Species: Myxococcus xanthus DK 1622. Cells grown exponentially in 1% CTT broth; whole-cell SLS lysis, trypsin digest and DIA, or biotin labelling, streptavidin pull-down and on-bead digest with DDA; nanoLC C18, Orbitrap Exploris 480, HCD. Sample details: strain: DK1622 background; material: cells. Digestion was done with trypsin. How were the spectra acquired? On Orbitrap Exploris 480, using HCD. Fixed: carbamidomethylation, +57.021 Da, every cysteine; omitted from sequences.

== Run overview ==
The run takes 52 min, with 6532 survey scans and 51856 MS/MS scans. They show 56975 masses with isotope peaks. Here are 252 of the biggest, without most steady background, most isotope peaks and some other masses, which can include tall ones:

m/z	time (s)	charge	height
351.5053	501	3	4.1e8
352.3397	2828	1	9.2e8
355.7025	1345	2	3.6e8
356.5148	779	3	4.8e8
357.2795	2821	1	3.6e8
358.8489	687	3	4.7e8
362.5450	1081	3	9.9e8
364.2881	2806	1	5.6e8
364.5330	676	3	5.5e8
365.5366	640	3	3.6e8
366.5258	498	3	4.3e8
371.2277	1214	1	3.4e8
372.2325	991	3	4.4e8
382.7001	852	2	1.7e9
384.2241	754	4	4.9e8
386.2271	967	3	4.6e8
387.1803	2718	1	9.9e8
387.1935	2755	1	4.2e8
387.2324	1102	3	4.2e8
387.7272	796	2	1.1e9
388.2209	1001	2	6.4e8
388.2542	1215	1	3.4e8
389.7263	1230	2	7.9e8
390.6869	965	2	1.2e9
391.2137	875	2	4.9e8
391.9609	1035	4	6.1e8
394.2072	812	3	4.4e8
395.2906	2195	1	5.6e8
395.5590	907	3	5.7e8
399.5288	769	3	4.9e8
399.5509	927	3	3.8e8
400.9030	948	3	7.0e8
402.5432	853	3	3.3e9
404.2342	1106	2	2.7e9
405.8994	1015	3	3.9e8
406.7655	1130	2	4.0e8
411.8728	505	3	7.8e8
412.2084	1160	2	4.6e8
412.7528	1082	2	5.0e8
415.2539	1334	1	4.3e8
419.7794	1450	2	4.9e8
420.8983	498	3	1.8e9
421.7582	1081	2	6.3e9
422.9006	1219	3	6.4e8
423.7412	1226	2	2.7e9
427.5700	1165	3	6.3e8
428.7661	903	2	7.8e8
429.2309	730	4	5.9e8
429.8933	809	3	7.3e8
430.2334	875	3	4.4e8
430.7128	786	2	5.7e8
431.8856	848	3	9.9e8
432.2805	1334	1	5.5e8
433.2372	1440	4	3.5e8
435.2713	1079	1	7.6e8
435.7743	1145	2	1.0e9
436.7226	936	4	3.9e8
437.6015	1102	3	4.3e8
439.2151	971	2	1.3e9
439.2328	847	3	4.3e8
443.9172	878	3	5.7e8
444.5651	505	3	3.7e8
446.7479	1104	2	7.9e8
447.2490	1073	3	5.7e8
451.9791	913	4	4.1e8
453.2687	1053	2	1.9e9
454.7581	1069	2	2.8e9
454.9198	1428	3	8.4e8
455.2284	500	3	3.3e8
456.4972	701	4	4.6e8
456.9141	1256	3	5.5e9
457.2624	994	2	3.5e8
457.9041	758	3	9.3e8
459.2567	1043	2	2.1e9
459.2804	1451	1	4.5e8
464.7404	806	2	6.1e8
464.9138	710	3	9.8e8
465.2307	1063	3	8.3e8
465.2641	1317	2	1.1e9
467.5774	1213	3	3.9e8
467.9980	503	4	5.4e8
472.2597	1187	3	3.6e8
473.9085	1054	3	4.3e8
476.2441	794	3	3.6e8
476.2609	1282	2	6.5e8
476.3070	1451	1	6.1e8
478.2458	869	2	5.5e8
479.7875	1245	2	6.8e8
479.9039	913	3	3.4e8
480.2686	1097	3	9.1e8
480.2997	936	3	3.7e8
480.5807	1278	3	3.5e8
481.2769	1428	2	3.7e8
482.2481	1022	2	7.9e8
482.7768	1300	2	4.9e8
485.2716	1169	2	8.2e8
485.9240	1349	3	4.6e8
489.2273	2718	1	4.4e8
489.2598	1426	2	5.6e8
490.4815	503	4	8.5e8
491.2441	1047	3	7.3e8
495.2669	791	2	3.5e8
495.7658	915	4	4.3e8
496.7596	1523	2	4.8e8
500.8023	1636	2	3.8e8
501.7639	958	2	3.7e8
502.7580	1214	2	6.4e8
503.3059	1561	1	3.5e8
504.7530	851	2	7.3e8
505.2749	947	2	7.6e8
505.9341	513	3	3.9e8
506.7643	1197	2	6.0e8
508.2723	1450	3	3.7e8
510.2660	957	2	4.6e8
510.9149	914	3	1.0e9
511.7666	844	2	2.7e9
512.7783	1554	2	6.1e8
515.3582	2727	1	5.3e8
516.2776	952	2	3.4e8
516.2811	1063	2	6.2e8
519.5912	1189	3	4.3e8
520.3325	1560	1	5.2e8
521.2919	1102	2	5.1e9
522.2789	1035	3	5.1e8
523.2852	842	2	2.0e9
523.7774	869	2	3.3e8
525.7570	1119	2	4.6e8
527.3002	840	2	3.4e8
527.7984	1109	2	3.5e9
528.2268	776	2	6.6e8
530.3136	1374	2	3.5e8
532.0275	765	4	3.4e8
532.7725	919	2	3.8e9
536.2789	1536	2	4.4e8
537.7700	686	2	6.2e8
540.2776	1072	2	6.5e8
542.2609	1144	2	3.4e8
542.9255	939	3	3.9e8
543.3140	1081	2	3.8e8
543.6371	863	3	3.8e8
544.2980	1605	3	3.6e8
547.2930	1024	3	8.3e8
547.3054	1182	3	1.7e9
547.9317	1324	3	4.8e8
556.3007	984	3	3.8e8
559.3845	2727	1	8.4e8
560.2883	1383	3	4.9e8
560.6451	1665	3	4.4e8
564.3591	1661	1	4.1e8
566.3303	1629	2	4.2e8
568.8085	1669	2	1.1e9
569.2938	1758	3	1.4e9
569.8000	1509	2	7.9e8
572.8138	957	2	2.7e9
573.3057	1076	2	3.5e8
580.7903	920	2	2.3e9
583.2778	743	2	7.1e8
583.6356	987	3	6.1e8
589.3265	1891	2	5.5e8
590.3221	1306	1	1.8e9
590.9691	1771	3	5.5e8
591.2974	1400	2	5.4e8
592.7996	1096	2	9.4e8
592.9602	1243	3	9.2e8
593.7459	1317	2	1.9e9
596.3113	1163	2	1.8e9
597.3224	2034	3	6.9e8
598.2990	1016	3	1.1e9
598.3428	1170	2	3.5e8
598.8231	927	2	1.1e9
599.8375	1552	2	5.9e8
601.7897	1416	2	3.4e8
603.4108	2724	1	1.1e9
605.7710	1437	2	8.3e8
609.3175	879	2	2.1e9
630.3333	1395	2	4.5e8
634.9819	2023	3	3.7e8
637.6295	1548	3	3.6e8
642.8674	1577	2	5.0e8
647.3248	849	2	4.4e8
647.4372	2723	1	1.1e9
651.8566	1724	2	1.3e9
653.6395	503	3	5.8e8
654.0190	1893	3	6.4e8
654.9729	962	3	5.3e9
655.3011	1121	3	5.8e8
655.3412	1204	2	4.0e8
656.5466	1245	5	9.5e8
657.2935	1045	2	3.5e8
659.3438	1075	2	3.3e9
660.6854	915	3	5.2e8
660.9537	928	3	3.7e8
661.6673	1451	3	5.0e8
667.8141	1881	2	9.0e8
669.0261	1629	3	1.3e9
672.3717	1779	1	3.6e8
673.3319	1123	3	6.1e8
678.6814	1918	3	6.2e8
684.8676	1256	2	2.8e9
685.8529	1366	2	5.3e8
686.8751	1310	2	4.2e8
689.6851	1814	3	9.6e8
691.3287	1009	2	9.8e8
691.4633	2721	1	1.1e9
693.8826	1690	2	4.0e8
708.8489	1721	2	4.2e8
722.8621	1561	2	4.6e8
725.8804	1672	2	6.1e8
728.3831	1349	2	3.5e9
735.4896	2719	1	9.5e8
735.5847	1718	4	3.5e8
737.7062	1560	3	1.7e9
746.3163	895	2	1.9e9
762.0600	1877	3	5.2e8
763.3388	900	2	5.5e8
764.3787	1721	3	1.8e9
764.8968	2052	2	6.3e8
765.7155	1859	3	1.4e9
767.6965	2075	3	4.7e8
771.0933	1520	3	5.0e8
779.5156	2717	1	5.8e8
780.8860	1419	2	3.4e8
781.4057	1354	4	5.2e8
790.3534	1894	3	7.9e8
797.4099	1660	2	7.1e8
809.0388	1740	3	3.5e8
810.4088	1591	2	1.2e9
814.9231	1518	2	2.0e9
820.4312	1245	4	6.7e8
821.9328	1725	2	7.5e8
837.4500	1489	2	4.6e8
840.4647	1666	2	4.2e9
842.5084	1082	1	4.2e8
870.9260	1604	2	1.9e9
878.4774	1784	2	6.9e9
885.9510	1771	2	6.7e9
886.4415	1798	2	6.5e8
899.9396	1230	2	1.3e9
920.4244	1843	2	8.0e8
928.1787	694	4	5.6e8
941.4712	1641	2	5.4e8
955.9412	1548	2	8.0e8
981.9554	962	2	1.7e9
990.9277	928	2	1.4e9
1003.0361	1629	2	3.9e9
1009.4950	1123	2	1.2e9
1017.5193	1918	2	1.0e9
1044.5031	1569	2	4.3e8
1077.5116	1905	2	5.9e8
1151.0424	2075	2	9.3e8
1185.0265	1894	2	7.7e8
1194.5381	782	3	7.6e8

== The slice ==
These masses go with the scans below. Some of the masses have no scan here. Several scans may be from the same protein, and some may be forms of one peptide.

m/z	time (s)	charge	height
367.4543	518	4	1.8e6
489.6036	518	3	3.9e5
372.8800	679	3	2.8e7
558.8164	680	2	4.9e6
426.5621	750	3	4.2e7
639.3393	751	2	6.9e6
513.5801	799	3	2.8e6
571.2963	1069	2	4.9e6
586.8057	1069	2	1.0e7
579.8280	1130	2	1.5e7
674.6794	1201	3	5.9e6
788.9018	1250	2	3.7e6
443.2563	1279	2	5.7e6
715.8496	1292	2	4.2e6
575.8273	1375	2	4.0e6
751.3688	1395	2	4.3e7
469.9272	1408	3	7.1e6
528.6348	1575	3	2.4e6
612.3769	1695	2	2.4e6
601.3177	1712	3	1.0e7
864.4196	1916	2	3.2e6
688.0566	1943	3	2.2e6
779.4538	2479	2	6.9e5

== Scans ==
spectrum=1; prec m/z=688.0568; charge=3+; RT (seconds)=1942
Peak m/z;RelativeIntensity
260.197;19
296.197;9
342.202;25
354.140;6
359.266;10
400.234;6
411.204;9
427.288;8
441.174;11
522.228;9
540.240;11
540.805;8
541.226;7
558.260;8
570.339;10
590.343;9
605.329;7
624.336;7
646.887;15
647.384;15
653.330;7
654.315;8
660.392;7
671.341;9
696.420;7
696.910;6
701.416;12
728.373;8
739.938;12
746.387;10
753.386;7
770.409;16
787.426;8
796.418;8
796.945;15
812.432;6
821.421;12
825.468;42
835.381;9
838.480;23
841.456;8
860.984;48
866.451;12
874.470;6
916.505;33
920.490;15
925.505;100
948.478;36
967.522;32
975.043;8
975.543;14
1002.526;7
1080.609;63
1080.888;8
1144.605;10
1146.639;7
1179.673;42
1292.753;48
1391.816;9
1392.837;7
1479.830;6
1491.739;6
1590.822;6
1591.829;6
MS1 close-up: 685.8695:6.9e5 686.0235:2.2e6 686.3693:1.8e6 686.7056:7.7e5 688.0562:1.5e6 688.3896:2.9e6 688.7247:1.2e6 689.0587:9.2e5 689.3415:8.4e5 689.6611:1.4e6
Best hit: LVEAGNSVLVIEHNLDVIK (confidence 0.99)
Matched peaks: y2+ 260.197; y3+ 359.266; y6+ 701.416; y7+ 838.480; y8+ 967.522; y9+ 1080.609; y9++ 540.805; y10+ 1179.673; y10++ 590.343; y11+ 1292.753; y11++ 646.887; y12+ 1391.816; y12++ 696.420; y13++ 739.938; y14++ 796.945; y15++ 825.468; y16++ 860.984; y17++ 925.505; y18++ 975.043; b3+ 342.202; b7+ 671.341; b8+ 770.409; y17-H2O++ 916.505; b7-H2O+ 653.330; b7-NH3+ 654.315; b8-NH3+ 753.386; b9-NH3+ 866.451; y11++ M+1 647.384; y18++ M+1 975.543

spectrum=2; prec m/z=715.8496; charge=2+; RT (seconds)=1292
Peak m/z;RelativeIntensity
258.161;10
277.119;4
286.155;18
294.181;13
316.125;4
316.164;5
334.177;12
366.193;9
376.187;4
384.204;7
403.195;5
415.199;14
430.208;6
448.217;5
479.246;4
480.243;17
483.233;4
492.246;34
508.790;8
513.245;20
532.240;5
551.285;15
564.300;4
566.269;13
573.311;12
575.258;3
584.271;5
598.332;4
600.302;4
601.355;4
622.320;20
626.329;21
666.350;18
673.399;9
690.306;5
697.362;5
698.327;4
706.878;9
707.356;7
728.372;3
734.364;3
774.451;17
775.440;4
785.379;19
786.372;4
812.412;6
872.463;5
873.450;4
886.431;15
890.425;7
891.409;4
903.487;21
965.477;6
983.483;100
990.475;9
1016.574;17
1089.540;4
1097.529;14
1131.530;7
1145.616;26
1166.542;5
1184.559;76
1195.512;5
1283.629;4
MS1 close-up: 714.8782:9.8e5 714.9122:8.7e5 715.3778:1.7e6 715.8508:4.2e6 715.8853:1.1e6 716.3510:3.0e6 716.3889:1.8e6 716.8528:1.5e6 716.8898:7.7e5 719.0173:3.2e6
Best hit: FVSNPTYAAGEFK (confidence 0.99)
Matched peaks: y2+ 294.181; y4+ 480.243; y5+ 551.285; y6+ 622.320; y7+ 785.379; y8+ 886.431; y9+ 983.483; y9++ 492.246; y10+ 1097.529; y11+ 1184.559; y12+ 1283.629; b3+ 334.177; b4+ 448.217; y9-H2O+ 965.477; y11-H2O+ 1166.542; y11-NH3++ 584.271; b3-H2O+ 316.164; b4-H2O+ 430.208; b10-H2O+ 990.475; internal EF 277.119

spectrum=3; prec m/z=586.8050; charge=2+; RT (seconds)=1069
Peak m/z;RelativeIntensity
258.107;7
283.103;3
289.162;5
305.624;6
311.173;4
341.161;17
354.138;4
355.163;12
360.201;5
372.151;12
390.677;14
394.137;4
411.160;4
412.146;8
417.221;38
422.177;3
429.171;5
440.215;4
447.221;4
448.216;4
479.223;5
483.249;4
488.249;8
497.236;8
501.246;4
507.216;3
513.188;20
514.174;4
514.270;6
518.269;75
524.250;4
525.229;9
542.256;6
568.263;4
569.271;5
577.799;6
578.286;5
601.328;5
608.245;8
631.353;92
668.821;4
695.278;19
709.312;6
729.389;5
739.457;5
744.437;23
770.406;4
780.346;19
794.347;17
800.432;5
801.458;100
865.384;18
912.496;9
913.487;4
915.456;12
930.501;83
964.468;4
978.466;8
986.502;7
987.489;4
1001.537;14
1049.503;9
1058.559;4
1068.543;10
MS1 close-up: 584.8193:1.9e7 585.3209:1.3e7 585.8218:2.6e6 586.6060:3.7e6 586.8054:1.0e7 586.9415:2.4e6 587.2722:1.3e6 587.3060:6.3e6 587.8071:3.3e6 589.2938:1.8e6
Best hit: NGAEGLLTGANR (confidence 0.99)
Matched peaks: y2+ 289.162; y3+ 360.201; y4+ 417.221; y5+ 518.269; y6+ 631.353; y7+ 744.437; y8+ 801.458; y9+ 930.501; y10+ 1001.537; y11+ 1058.559; b4+ 372.151; b5+ 429.171; b6+ 542.256; y5-NH3+ 501.246; y9-H2O+ 912.496; b4-H2O+ 354.138; b5-H2O+ 411.160; b5-NH3+ 412.146; b6-H2O+ 524.250; b6-NH3+ 525.229; parent-H2O++ 577.799; parent-NH3++ 578.286; internal GAE 258.107
Probable second peptide in the scan: HGASCPVAIAVSCSADR, charge 3, m/z 586.61; its peaks: y4+ 448.216; b5+ 513.188; y5+ 608.245; y6+ 695.278; b7+ 709.312; b8+ 780.346; y7+ 794.347; y8+ 865.384; b10+ 964.468; y9+ 978.466; y10+ 1049.503

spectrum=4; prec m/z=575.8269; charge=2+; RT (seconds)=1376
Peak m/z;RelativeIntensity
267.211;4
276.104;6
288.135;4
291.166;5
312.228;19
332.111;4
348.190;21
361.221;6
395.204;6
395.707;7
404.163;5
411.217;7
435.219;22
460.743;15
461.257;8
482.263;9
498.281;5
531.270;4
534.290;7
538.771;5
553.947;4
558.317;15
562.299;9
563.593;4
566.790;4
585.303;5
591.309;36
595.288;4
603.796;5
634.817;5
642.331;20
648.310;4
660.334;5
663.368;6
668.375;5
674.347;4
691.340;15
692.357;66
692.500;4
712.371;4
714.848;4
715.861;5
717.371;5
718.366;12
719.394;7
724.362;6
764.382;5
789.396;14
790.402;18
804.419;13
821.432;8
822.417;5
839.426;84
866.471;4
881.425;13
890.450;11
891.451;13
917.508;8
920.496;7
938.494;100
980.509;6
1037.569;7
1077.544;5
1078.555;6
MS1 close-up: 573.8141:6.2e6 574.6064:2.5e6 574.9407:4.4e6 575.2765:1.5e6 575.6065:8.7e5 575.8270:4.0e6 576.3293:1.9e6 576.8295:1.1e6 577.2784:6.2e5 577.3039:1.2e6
Best hit: LVVFTGVSGSGK (confidence 0.99)
Matched peaks: y3+ 291.166; y4+ 348.190; y5+ 435.219; y6+ 534.290; y7+ 591.309; y8+ 692.357; y9+ 839.426; y10+ 938.494; y11+ 1037.569; b3+ 312.228; y8-H2O+ 674.347; y10-H2O++ 460.743

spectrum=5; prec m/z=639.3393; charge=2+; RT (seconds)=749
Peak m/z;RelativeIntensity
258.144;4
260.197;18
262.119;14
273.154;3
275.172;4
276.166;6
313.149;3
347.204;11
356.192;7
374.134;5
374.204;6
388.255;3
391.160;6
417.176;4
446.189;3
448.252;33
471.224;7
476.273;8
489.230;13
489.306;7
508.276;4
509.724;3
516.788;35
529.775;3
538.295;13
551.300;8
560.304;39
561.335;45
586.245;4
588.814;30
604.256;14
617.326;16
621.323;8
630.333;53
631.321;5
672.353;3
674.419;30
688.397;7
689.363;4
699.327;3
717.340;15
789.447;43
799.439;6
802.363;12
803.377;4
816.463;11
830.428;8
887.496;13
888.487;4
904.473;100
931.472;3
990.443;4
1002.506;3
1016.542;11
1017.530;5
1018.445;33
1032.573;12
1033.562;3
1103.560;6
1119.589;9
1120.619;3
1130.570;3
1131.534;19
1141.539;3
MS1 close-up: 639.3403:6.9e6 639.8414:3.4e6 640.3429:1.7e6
Best hit: TGSKDDIITATR (confidence 0.99)
Matched peaks: y2+ 276.166; y3+ 347.204; y4+ 448.252; y5+ 561.335; y6+ 674.419; y7+ 789.447; y8+ 904.473; y9+ 1032.573; y9++ 516.788; y10++ 560.304; y11++ 588.814; b4+ 374.204; b5+ 489.230; b6+ 604.256; b7+ 717.340; b8+ 830.428; b9+ 931.472; b10+ 1002.506; b11+ 1103.560; y9-NH3++ 508.276; y10-H2O++ 551.300; b4-H2O+ 356.192; b5-H2O+ 471.224; b6-H2O+ 586.245; b7-H2O+ 699.327; parent-H2O++ 630.333; internal GSK 273.154; internal SKDD 446.189

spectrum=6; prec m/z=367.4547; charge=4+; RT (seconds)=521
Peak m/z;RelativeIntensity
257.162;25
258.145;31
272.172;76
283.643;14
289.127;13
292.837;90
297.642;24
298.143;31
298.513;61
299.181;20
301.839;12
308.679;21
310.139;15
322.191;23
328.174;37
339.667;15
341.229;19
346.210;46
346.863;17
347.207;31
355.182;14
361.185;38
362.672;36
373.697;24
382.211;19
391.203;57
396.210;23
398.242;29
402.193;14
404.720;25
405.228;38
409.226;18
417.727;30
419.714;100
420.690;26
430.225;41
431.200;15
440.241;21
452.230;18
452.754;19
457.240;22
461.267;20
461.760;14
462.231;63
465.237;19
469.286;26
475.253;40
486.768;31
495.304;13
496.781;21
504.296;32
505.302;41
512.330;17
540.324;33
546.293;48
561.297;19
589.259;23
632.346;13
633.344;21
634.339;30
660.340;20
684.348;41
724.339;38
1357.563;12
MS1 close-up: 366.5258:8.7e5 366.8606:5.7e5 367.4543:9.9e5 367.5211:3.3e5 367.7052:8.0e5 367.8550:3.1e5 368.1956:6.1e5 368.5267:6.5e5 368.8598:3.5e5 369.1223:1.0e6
Best hit: KGEHKDLLAEAQK (confidence 0.90)
Matched peaks: y3+ 346.210; y4+ 475.253; y5+ 546.293; b4+ 452.230; b7++ 404.720; b8++ 461.267; b9++ 496.781; b10++ 561.297; y2-H2O+ 257.162; y2-NH3+ 258.145; y4-H2O+ 457.240; y11-H2O++ 632.346; b3-NH3+ 298.143; b6-NH3++ 339.667; b7-NH3++ 396.210; b8-NH3++ 452.754
Probable second peptide in the scan: RGNHEVMVR, charge 3, m/z 366.53; its peaks: b3+ 328.174; y3+ 405.228; b4+ 465.237; y4+ 504.296; y5+ 633.344

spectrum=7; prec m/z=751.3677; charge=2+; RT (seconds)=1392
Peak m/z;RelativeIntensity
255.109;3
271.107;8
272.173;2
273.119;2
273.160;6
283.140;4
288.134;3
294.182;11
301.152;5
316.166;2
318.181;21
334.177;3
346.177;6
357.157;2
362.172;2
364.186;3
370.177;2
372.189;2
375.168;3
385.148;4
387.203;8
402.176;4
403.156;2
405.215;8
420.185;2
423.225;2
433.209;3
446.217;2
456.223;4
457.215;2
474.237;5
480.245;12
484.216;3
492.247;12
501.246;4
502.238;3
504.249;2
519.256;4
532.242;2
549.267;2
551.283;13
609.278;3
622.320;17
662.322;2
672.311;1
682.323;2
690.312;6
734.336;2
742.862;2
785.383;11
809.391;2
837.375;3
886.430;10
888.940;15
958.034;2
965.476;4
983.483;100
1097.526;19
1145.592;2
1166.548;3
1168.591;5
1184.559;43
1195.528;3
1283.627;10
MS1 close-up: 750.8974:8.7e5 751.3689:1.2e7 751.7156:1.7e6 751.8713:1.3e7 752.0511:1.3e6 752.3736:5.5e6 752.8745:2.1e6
Compared with scan 2, the neutral mass is about 71.04 Da heavier. Recurring here: that scan's y6+, y7+, y8+, y9+, y9++, y10+, y11+ and y12+. Shifted by that mass: that scan's b3+ to 405.215 (b4+ here), b4+ to 519.256 (b5+ here).
Best hit: AFVSNPTYAAGEFK (confidence 0.99)
Matched peaks: y2+ 294.182; y3+ 423.225; y4+ 480.245; y5+ 551.283; y6+ 622.320; y7+ 785.383; y8+ 886.430; y9+ 983.483; y9++ 492.247; y10+ 1097.526; y10++ 549.267; y11+ 1184.559; y12+ 1283.627; b3+ 318.181; b4+ 405.215; b5+ 519.256; y9-H2O+ 965.476; y11-H2O+ 1166.548; b4-H2O+ 387.203; b5-H2O+ 501.246; parent-NH3++ 742.862; internal VSN-H2O 283.140; internal VSN 301.152; internal FVS-H2O 316.166; internal FVS 334.177; internal PTY 362.172; internal PTYA 433.209; internal PTYAA 504.249

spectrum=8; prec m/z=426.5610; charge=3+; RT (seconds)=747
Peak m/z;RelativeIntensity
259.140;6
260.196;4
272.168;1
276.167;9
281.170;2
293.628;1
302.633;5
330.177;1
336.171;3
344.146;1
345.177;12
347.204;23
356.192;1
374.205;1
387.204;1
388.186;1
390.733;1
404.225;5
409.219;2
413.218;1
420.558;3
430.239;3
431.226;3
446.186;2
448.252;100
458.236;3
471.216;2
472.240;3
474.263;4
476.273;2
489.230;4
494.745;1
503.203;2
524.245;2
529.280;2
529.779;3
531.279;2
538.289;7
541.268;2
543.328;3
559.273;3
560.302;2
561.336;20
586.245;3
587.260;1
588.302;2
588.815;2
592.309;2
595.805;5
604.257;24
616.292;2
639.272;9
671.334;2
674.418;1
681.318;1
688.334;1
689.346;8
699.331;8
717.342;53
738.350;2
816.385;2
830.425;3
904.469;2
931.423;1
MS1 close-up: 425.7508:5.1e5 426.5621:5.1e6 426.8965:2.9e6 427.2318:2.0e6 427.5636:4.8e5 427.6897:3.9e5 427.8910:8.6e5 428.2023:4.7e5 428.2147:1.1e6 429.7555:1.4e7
The same neutral mass as scan 5, at another charge and at about the same time. Recurring here: that scan's y2+, y3+, y4+, y5+, y6+, y8+, y10++ and y11++.
Best hit: TGSKDDIITATR (confidence 0.99)
Matched peaks: y2+ 276.167; y3+ 347.204; y4+ 448.252; y5+ 561.336; y5++ 281.170; y6+ 674.418; y8+ 904.469; y10++ 560.302; y11++ 588.815; b4+ 374.205; b5+ 489.230; b6+ 604.257; b6++ 302.633; b7+ 717.342; b8+ 830.425; y2-NH3+ 259.140; y3-NH3+ 330.177; y4-H2O+ 430.239; y4-NH3+ 431.226; y5-H2O+ 543.328; y5-H2O++ 272.168; b4-H2O+ 356.192; b5-H2O+ 471.216; b6-H2O+ 586.245; b6-H2O++ 293.628; b7-H2O+ 699.331; a7+ 689.346; parent-H2O+++ 420.558; internal DDI 344.146; internal GSKD 388.186; internal SKDD 446.186; internal KDDI 472.240

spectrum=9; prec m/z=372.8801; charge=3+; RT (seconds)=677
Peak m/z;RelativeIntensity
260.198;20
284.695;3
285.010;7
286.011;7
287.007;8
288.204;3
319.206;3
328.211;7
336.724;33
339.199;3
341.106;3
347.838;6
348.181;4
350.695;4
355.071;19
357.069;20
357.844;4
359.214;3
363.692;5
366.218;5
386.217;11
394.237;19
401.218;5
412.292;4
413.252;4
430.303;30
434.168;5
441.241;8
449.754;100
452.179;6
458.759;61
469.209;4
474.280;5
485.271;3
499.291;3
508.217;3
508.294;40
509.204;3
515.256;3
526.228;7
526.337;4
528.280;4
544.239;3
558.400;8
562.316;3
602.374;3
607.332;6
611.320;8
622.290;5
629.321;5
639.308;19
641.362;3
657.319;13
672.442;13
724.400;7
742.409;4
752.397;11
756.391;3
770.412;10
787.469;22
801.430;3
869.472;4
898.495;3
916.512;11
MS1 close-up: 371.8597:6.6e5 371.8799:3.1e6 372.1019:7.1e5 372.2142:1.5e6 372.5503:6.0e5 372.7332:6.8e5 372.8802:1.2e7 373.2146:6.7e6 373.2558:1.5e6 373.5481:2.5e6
Best hit: TVEDNKGLIK (confidence 0.99)
Matched peaks: y2+ 260.198; y4+ 430.303; y5+ 558.400; y6+ 672.442; y6++ 336.724; y7+ 787.469; y7++ 394.237; y8+ 916.512; y8++ 458.759; y9++ 508.294; y9+++ 339.199; y4-H2O+ 412.292; y6-NH3++ 328.211; y8-H2O+ 898.495; y8-H2O++ 449.754; y9-H2O++ 499.291; internal NKGL 413.252

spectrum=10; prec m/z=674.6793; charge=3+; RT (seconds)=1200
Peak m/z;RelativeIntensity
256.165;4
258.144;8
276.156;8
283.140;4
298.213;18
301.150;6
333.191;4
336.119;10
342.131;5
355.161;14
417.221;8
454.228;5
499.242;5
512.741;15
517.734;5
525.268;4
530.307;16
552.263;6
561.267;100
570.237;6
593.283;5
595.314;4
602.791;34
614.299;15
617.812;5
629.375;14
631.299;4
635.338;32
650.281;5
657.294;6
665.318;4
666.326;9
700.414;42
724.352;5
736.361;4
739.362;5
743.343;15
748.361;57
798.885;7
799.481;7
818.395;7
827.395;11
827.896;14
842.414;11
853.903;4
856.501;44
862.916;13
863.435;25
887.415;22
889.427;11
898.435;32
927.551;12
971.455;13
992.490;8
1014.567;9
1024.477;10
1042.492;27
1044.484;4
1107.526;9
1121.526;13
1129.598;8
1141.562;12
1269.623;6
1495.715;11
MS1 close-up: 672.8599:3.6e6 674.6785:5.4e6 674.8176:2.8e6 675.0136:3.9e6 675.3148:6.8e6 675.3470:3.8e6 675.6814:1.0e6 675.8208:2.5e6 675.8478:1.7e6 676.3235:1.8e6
Best hit: ILAAGTPEQVAEVEGSHTGR (confidence 0.99)
Matched peaks: y3+ 333.191; y6+ 614.299; y7+ 743.343; y8+ 842.414; y9+ 971.455; y10+ 1042.492; y11+ 1141.562; y12+ 1269.623; y14+ 1495.715; y14++ 748.361; y15++ 798.885; y16++ 827.395; y17++ 862.916; y18++ 898.435; b3+ 298.213; y10-H2O+ 1024.477; y10-H2O++ 512.741; y14-H2O++ 739.362; y16-H2O++ 818.395; y17-H2O++ 853.903; y18-H2O++ 889.427; internal LAA 256.165; internal AAGT 301.150; internal PEQ 355.161; internal PEQV 454.228; internal PEQVA 525.268; y16++ M+1 827.896
Probable second peptide in the scan: DLPHYEATFEK, charge 2, m/z 675.32; its peaks: y2+ 276.156; y5+ 595.314; y6+ 724.352; y7+ 887.415; y9+ 1121.526

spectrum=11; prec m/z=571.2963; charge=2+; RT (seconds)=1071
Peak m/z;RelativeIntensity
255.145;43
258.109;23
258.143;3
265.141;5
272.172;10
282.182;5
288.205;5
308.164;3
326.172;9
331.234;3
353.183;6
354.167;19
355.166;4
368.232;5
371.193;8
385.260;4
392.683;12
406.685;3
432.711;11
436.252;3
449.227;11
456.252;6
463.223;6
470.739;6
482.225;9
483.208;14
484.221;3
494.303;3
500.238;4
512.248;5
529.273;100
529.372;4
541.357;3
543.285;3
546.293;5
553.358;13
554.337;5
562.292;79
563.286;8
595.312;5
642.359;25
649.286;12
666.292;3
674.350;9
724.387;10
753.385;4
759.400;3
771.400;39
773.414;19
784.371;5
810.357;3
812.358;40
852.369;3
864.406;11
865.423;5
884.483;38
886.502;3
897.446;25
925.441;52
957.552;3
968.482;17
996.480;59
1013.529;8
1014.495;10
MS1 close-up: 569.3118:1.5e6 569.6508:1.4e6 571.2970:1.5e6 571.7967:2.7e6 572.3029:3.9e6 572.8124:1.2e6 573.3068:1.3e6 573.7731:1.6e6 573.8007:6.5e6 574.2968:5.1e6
Best hit: QEIEIPQER (confidence 0.99)
Matched peaks: y4+ 529.273; y4++ 265.141; y5+ 642.359; y6+ 771.400; y7+ 884.483; y8+ 1013.529; b2+ 258.109; b3+ 371.193; b4+ 500.238; y4-NH3+ 512.248; y6-H2O+ 753.385; b3-H2O+ 353.183; b3-NH3+ 354.167; b4-H2O+ 482.225; b4-NH3+ 483.208; b5-H2O+ 595.312; parent-H2O++ 562.292

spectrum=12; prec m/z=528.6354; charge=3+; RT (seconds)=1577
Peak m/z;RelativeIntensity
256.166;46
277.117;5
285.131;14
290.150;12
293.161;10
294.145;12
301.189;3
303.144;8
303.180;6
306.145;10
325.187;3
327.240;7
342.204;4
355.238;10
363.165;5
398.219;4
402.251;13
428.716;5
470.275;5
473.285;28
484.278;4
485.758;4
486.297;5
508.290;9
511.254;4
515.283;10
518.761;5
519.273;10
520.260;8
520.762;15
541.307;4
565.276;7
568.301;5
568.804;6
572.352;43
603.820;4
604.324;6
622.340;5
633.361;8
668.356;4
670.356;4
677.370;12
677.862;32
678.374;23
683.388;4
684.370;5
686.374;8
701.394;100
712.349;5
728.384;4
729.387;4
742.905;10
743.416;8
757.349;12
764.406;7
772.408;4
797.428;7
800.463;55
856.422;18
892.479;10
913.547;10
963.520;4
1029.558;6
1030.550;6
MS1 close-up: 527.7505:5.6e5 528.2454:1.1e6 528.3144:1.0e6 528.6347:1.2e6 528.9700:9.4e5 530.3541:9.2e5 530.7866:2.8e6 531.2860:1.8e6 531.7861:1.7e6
Best hit: VLQTLHDVGLGYIR (confidence 0.90)
Matched peaks: y4+ 508.290; y8+ 892.479; y9+ 1029.558; y9++ 515.283; y11++ 622.340; y12++ 686.374; y13++ 742.905; b9+ 963.520; y12-H2O++ 677.370; y12-NH3++ 677.862

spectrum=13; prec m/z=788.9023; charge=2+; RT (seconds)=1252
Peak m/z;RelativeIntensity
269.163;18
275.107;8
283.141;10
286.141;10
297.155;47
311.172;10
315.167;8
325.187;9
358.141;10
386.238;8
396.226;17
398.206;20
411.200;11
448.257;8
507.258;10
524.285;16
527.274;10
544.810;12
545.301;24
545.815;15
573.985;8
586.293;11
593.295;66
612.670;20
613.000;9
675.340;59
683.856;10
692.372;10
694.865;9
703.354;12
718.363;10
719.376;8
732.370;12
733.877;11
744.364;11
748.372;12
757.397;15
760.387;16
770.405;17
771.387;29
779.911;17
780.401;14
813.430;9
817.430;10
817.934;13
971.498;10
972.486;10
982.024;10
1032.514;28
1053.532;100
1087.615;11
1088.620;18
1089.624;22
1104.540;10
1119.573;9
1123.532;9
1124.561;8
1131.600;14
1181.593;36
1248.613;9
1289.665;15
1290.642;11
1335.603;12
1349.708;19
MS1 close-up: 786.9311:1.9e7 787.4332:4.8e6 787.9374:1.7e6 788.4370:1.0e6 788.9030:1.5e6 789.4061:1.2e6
Best hit: STVGTVTEVHDYLR (confidence 0.60); alternatively another sequence or form (confidence 0.40)
Matched peaks: y5+ 703.354; y8+ 1032.514; y9+ 1131.600; y11+ 1289.665; y12++ 694.865; b6+ 545.301; b6-H2O+ 527.274; parent-H2O++ 779.911; parent-NH3++ 780.401

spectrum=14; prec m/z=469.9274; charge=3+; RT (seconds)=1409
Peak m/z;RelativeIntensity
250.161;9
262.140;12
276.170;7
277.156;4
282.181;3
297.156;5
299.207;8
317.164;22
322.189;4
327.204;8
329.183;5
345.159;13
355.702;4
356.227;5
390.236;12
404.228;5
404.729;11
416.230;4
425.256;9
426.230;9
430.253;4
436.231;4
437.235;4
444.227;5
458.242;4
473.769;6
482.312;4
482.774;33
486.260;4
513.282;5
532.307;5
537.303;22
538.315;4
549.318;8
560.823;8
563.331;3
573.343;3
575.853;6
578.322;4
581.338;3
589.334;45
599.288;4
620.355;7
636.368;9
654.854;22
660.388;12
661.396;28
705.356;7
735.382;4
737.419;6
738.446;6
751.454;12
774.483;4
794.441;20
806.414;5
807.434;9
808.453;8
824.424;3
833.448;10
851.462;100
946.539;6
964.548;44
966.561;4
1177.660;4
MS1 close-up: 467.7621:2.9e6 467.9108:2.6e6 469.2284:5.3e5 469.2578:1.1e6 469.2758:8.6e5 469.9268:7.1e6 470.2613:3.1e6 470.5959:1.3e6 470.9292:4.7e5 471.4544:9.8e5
Best hit: VMGGVLGGTVFKDK (confidence 0.99)
Matched peaks: y2+ 262.140; y3+ 390.236; y4+ 537.303; y5+ 636.368; y6+ 737.419; y7+ 794.441; y8+ 851.462; y8++ 426.230; y9+ 964.548; y9++ 482.774; y10++ 532.307; y11++ 560.823; y12+ 1177.660; y12++ 589.334; y13++ 654.854; b4+ 345.159; b5+ 444.227; y8-H2O+ 833.448; y9-H2O+ 946.539; y9-H2O++ 473.769; a4+ 317.164; a5+ 416.230; internal FK 276.170; internal GGVL 327.204; internal LGGT 329.183

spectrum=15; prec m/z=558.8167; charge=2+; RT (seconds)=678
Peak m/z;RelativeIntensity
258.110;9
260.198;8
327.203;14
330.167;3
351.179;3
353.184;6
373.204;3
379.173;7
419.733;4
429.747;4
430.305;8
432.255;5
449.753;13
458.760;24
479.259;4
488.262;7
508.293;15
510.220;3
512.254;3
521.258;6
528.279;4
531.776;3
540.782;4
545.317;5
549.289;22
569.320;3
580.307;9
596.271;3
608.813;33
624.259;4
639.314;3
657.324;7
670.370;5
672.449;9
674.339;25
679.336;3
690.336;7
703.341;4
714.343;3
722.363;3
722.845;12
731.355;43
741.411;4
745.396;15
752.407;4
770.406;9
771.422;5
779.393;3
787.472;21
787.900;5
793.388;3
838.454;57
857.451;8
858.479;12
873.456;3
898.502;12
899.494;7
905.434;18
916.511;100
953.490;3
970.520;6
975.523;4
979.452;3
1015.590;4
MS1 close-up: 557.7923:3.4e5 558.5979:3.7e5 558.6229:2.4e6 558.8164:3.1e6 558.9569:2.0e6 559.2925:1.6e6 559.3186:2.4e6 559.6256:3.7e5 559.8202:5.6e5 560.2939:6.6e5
The same neutral mass as scan 9, at another charge and at about the same time. The peaks in common include that scan's y2+, y4+, y6+, y7+, y8+, y8++ and y9++.
Best hit: TVEDNKGLIK (confidence 0.99)
Matched peaks: y2+ 260.198; y4+ 430.305; y6+ 672.449; y7+ 787.472; y8+ 916.511; y8++ 458.760; y9+ 1015.590; y9++ 508.293; b3+ 330.167; b8+ 857.451; b9+ 970.520; y8-H2O+ 898.502; y8-NH3+ 899.494; y8-H2O++ 449.753; b9-NH3+ 953.490

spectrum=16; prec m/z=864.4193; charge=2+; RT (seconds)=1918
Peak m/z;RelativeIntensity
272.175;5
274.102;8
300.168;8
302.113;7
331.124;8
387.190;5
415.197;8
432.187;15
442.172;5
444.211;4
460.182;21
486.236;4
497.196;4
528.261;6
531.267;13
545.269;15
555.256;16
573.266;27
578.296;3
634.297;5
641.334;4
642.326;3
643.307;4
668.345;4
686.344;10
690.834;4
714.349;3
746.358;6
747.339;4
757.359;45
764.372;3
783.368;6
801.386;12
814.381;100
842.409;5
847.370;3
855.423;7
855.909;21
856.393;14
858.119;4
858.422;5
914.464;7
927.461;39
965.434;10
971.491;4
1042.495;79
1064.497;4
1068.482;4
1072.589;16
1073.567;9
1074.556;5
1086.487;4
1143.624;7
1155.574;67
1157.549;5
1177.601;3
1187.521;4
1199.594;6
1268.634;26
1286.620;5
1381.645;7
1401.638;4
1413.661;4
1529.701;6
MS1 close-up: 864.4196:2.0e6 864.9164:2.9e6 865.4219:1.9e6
Best hit: SADWLIDLGPEGGAGGGR (confidence 0.45); alternatively SADWIIDLGPEGGAGGGR (confidence 0.45)
Matched peaks, taking the likeliest candidate: y7+ 531.267; y9+ 757.359; y10+ 814.381; y11+ 927.461; y12+ 1042.495; y13+ 1155.574; y13++ 578.296; y14+ 1268.634; b3+ 274.102; b4+ 460.182; b5+ 573.266; b6+ 686.344; b7+ 801.386; b8+ 914.464; b9+ 971.491; b4-H2O+ 442.172; b5-H2O+ 555.256; b6-H2O+ 668.345; b7-H2O+ 783.368; a4+ 432.187; a5+ 545.269; parent-H2O++ 855.423; parent-NH3++ 855.909; internal DW 302.113; internal DWL 415.197; internal ADWL 486.236

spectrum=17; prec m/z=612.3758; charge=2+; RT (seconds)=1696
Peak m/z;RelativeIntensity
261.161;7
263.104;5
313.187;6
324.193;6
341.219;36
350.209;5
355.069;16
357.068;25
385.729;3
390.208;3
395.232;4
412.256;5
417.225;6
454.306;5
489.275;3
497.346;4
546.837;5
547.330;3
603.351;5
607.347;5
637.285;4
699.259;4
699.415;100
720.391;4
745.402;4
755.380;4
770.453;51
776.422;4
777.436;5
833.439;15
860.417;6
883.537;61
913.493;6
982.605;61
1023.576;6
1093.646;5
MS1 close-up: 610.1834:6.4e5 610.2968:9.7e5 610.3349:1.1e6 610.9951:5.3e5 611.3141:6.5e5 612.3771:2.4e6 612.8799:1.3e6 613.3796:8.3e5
Best hit: LQVLAPLVTNR (confidence 0.99)
Matched peaks: y3+ 390.208; y4+ 489.275; y6+ 699.415; y6++ 350.209; y7+ 770.453; y7++ 385.729; y8+ 883.537; y9+ 982.605; b3+ 341.219; b4+ 454.306; y10-NH3+ 1093.646; y10-H2O++ 546.837; b3-NH3+ 324.193; internal QVLA 412.256

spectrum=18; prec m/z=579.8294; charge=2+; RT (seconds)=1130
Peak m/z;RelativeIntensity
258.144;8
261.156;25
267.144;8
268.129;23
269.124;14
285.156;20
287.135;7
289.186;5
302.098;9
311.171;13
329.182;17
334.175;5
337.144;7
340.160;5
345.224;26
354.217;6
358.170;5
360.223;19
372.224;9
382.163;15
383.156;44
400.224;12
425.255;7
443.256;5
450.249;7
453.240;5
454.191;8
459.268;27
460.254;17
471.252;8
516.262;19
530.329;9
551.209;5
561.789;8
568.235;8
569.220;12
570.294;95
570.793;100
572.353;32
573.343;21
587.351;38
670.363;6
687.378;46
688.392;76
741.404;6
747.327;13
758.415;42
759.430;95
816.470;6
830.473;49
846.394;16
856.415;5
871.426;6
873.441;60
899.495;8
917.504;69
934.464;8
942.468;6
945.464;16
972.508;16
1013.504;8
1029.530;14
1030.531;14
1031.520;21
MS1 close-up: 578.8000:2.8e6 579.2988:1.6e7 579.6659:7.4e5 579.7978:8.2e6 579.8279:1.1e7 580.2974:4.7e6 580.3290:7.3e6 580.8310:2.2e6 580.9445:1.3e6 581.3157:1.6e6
Best hit: AGLSAATGGIVGGK (confidence 0.99)
Matched peaks: y3+ 261.156; y4+ 360.223; y6+ 530.329; y7+ 587.351; y8+ 688.392; y9+ 759.430; y10+ 830.473; y11+ 917.504; b4+ 329.182; b6+ 471.252; y11-H2O+ 899.495; y11-H2O++ 450.249; b4-H2O+ 311.171; b6-H2O+ 453.240; internal GLS 258.144; internal ATGG 287.135
Probable second peptide in the scan: QGVDADINGLR, charge 2, m/z 579.30; its peaks: b3+ 285.156; y3+ 345.224; y4+ 459.268; y5+ 572.353; y6+ 687.378; y7+ 758.415; y8+ 873.441; y9+ 972.508; y10+ 1029.530

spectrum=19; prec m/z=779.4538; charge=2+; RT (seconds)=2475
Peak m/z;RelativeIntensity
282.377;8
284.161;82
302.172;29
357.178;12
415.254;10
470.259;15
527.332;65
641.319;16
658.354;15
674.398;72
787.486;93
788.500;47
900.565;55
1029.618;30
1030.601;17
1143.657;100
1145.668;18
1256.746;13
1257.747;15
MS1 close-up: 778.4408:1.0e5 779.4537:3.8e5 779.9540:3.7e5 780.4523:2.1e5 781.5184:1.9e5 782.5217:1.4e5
Best hit: STLINEILFPALAR (confidence 0.99)
Matched peaks: y5+ 527.332; y6+ 674.398; y7+ 787.486; y8+ 900.565; y9+ 1029.618; y10+ 1143.657; y11+ 1256.746; b3+ 302.172; b4+ 415.254; b6+ 658.354; b3-H2O+ 284.161; b6-NH3+ 641.319; internal INE 357.178; y11+ M+1 1257.747

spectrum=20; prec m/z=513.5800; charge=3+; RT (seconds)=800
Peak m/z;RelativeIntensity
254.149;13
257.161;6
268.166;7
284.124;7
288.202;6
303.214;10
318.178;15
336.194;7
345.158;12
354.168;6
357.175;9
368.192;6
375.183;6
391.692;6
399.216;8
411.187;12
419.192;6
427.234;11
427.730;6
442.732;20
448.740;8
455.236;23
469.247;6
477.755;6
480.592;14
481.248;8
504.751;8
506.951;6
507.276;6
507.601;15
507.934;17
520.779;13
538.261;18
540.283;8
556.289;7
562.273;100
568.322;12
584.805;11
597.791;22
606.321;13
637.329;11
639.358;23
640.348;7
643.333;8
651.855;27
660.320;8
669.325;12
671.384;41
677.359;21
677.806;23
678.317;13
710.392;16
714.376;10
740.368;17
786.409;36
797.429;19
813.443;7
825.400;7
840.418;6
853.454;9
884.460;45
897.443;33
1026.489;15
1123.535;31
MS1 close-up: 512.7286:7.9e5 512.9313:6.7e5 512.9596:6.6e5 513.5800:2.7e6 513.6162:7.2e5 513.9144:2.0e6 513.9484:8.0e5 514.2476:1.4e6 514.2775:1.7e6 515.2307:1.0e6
Best hit: ALCAPEGYASSEKR (confidence 0.99)
Matched peaks: y2+ 303.214; y5+ 606.321; y6+ 677.359; y7+ 840.418; y8+ 897.443; y9+ 1026.489; y10+ 1123.535; y10++ 562.273; y11++ 597.791; y12++ 677.806; b3+ 345.158; internal PEG 284.124
Probable second peptide in the scan: QLEGAGVSSAAIHGNK, charge 3, m/z 513.60; its peaks: y3+ 318.178; y4+ 455.236; y5+ 568.322; y6+ 639.358; y7+ 710.392; y8+ 797.429; y9+ 884.460

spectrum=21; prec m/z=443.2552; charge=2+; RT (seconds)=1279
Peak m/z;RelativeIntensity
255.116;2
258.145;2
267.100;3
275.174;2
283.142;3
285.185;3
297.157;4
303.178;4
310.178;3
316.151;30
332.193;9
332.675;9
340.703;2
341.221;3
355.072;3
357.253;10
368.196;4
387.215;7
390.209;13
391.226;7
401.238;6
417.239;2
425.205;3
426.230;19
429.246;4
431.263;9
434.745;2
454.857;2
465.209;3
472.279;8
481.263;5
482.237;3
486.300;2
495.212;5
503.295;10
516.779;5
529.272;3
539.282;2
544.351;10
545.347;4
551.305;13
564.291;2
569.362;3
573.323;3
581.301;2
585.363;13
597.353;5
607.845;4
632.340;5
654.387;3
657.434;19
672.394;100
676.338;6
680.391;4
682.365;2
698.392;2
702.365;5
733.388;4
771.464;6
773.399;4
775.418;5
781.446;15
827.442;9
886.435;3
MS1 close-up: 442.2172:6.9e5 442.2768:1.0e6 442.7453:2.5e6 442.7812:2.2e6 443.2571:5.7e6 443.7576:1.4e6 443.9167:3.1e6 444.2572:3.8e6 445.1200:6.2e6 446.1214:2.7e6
Best hit: NVSLDIPK (confidence 0.99)
Matched peaks: y3+ 357.253; y4+ 472.279; y5+ 585.363; y6+ 672.394; y7+ 771.464; y6-H2O+ 654.387; b3-H2O+ 283.142; parent-NH3++ 434.745; internal SLD 316.151
Probable second peptide in the scan: MRVPITELSGAR, charge 3, m/z 443.92; its peaks: y3+ 303.178; y4+ 390.209; y5+ 503.295; b5+ 597.353; y6+ 632.340; y7+ 733.388; b7+ 827.442

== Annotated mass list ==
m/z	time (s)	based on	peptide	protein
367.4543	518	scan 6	KGEHKDLLAEAQK	uvrA
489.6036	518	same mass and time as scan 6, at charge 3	KGEHKDLLAEAQK	uvrA
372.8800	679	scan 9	TVEDNKGLIK	Uncharacterized protein (Q1CZ90)
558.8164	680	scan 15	TVEDNKGLIK	Uncharacterized protein (Q1CZ90)
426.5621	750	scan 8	TGSKDDIITATR	Uncharacterized protein (Q1CZ90)
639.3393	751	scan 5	TGSKDDIITATR	Uncharacterized protein (Q1CZ90)
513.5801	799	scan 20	ALCAPEGYASSEKR	Lipoprotein (Q1D427)
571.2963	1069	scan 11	QEIEIPQER	uvrA
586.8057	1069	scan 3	NGAEGLLTGANR	Uncharacterized protein (Q1CZ90)
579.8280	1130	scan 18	AGLSAATGGIVGGK	Uncharacterized protein (Q1CZ90)
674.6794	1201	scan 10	ILAAGTPEQVAEVEGSHTGR	uvrA
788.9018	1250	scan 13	STVGTVTEVHDYLR (uncertain)	uvrA, if the peptide is right
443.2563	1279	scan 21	NVSLDIPK	uvrA
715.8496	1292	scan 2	FVSNPTYAAGEFK	Uncharacterized protein (Q1CZ90)
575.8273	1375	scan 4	LVVFTGVSGSGK	uvrA
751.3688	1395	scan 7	AFVSNPTYAAGEFK	Uncharacterized protein (Q1CZ90)
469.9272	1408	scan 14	VMGGVLGGTVFKDK	Uncharacterized protein (Q1CZ90)
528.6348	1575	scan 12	VLQTLHDVGLGYIR	uvrA
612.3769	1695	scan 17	LQVLAPLVTNR	uvrA
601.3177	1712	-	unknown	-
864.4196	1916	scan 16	SADWLIDLGPEGGAGGGR (I or L uncertain)	uvrA
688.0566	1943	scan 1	LVEAGNSVLVIEHNLDVIK	uvrA
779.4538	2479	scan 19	STLINEILFPALAR	uvrA

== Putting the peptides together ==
- Scans 1, 4, 6, 10, 11, 12, 16, 17, 19 and 21: 10 peptides of UvrABC system protein A (uvrA, Q1D945). These scans cover residues 19-26, 29-40, 151-174, 599-607, 650-663, 811-824 and 880-936 of its 966 residues. Scan 13 may belong here too.
- Scans 2, 3, 5, 7, 8, 9, 14, 15 and 18: 7 peptides of Uncharacterized protein (MXAN_6152, Q1CZ90). These scans cover residues 101-110, 138-163, 201-212 and 220-247 of its 423 residues.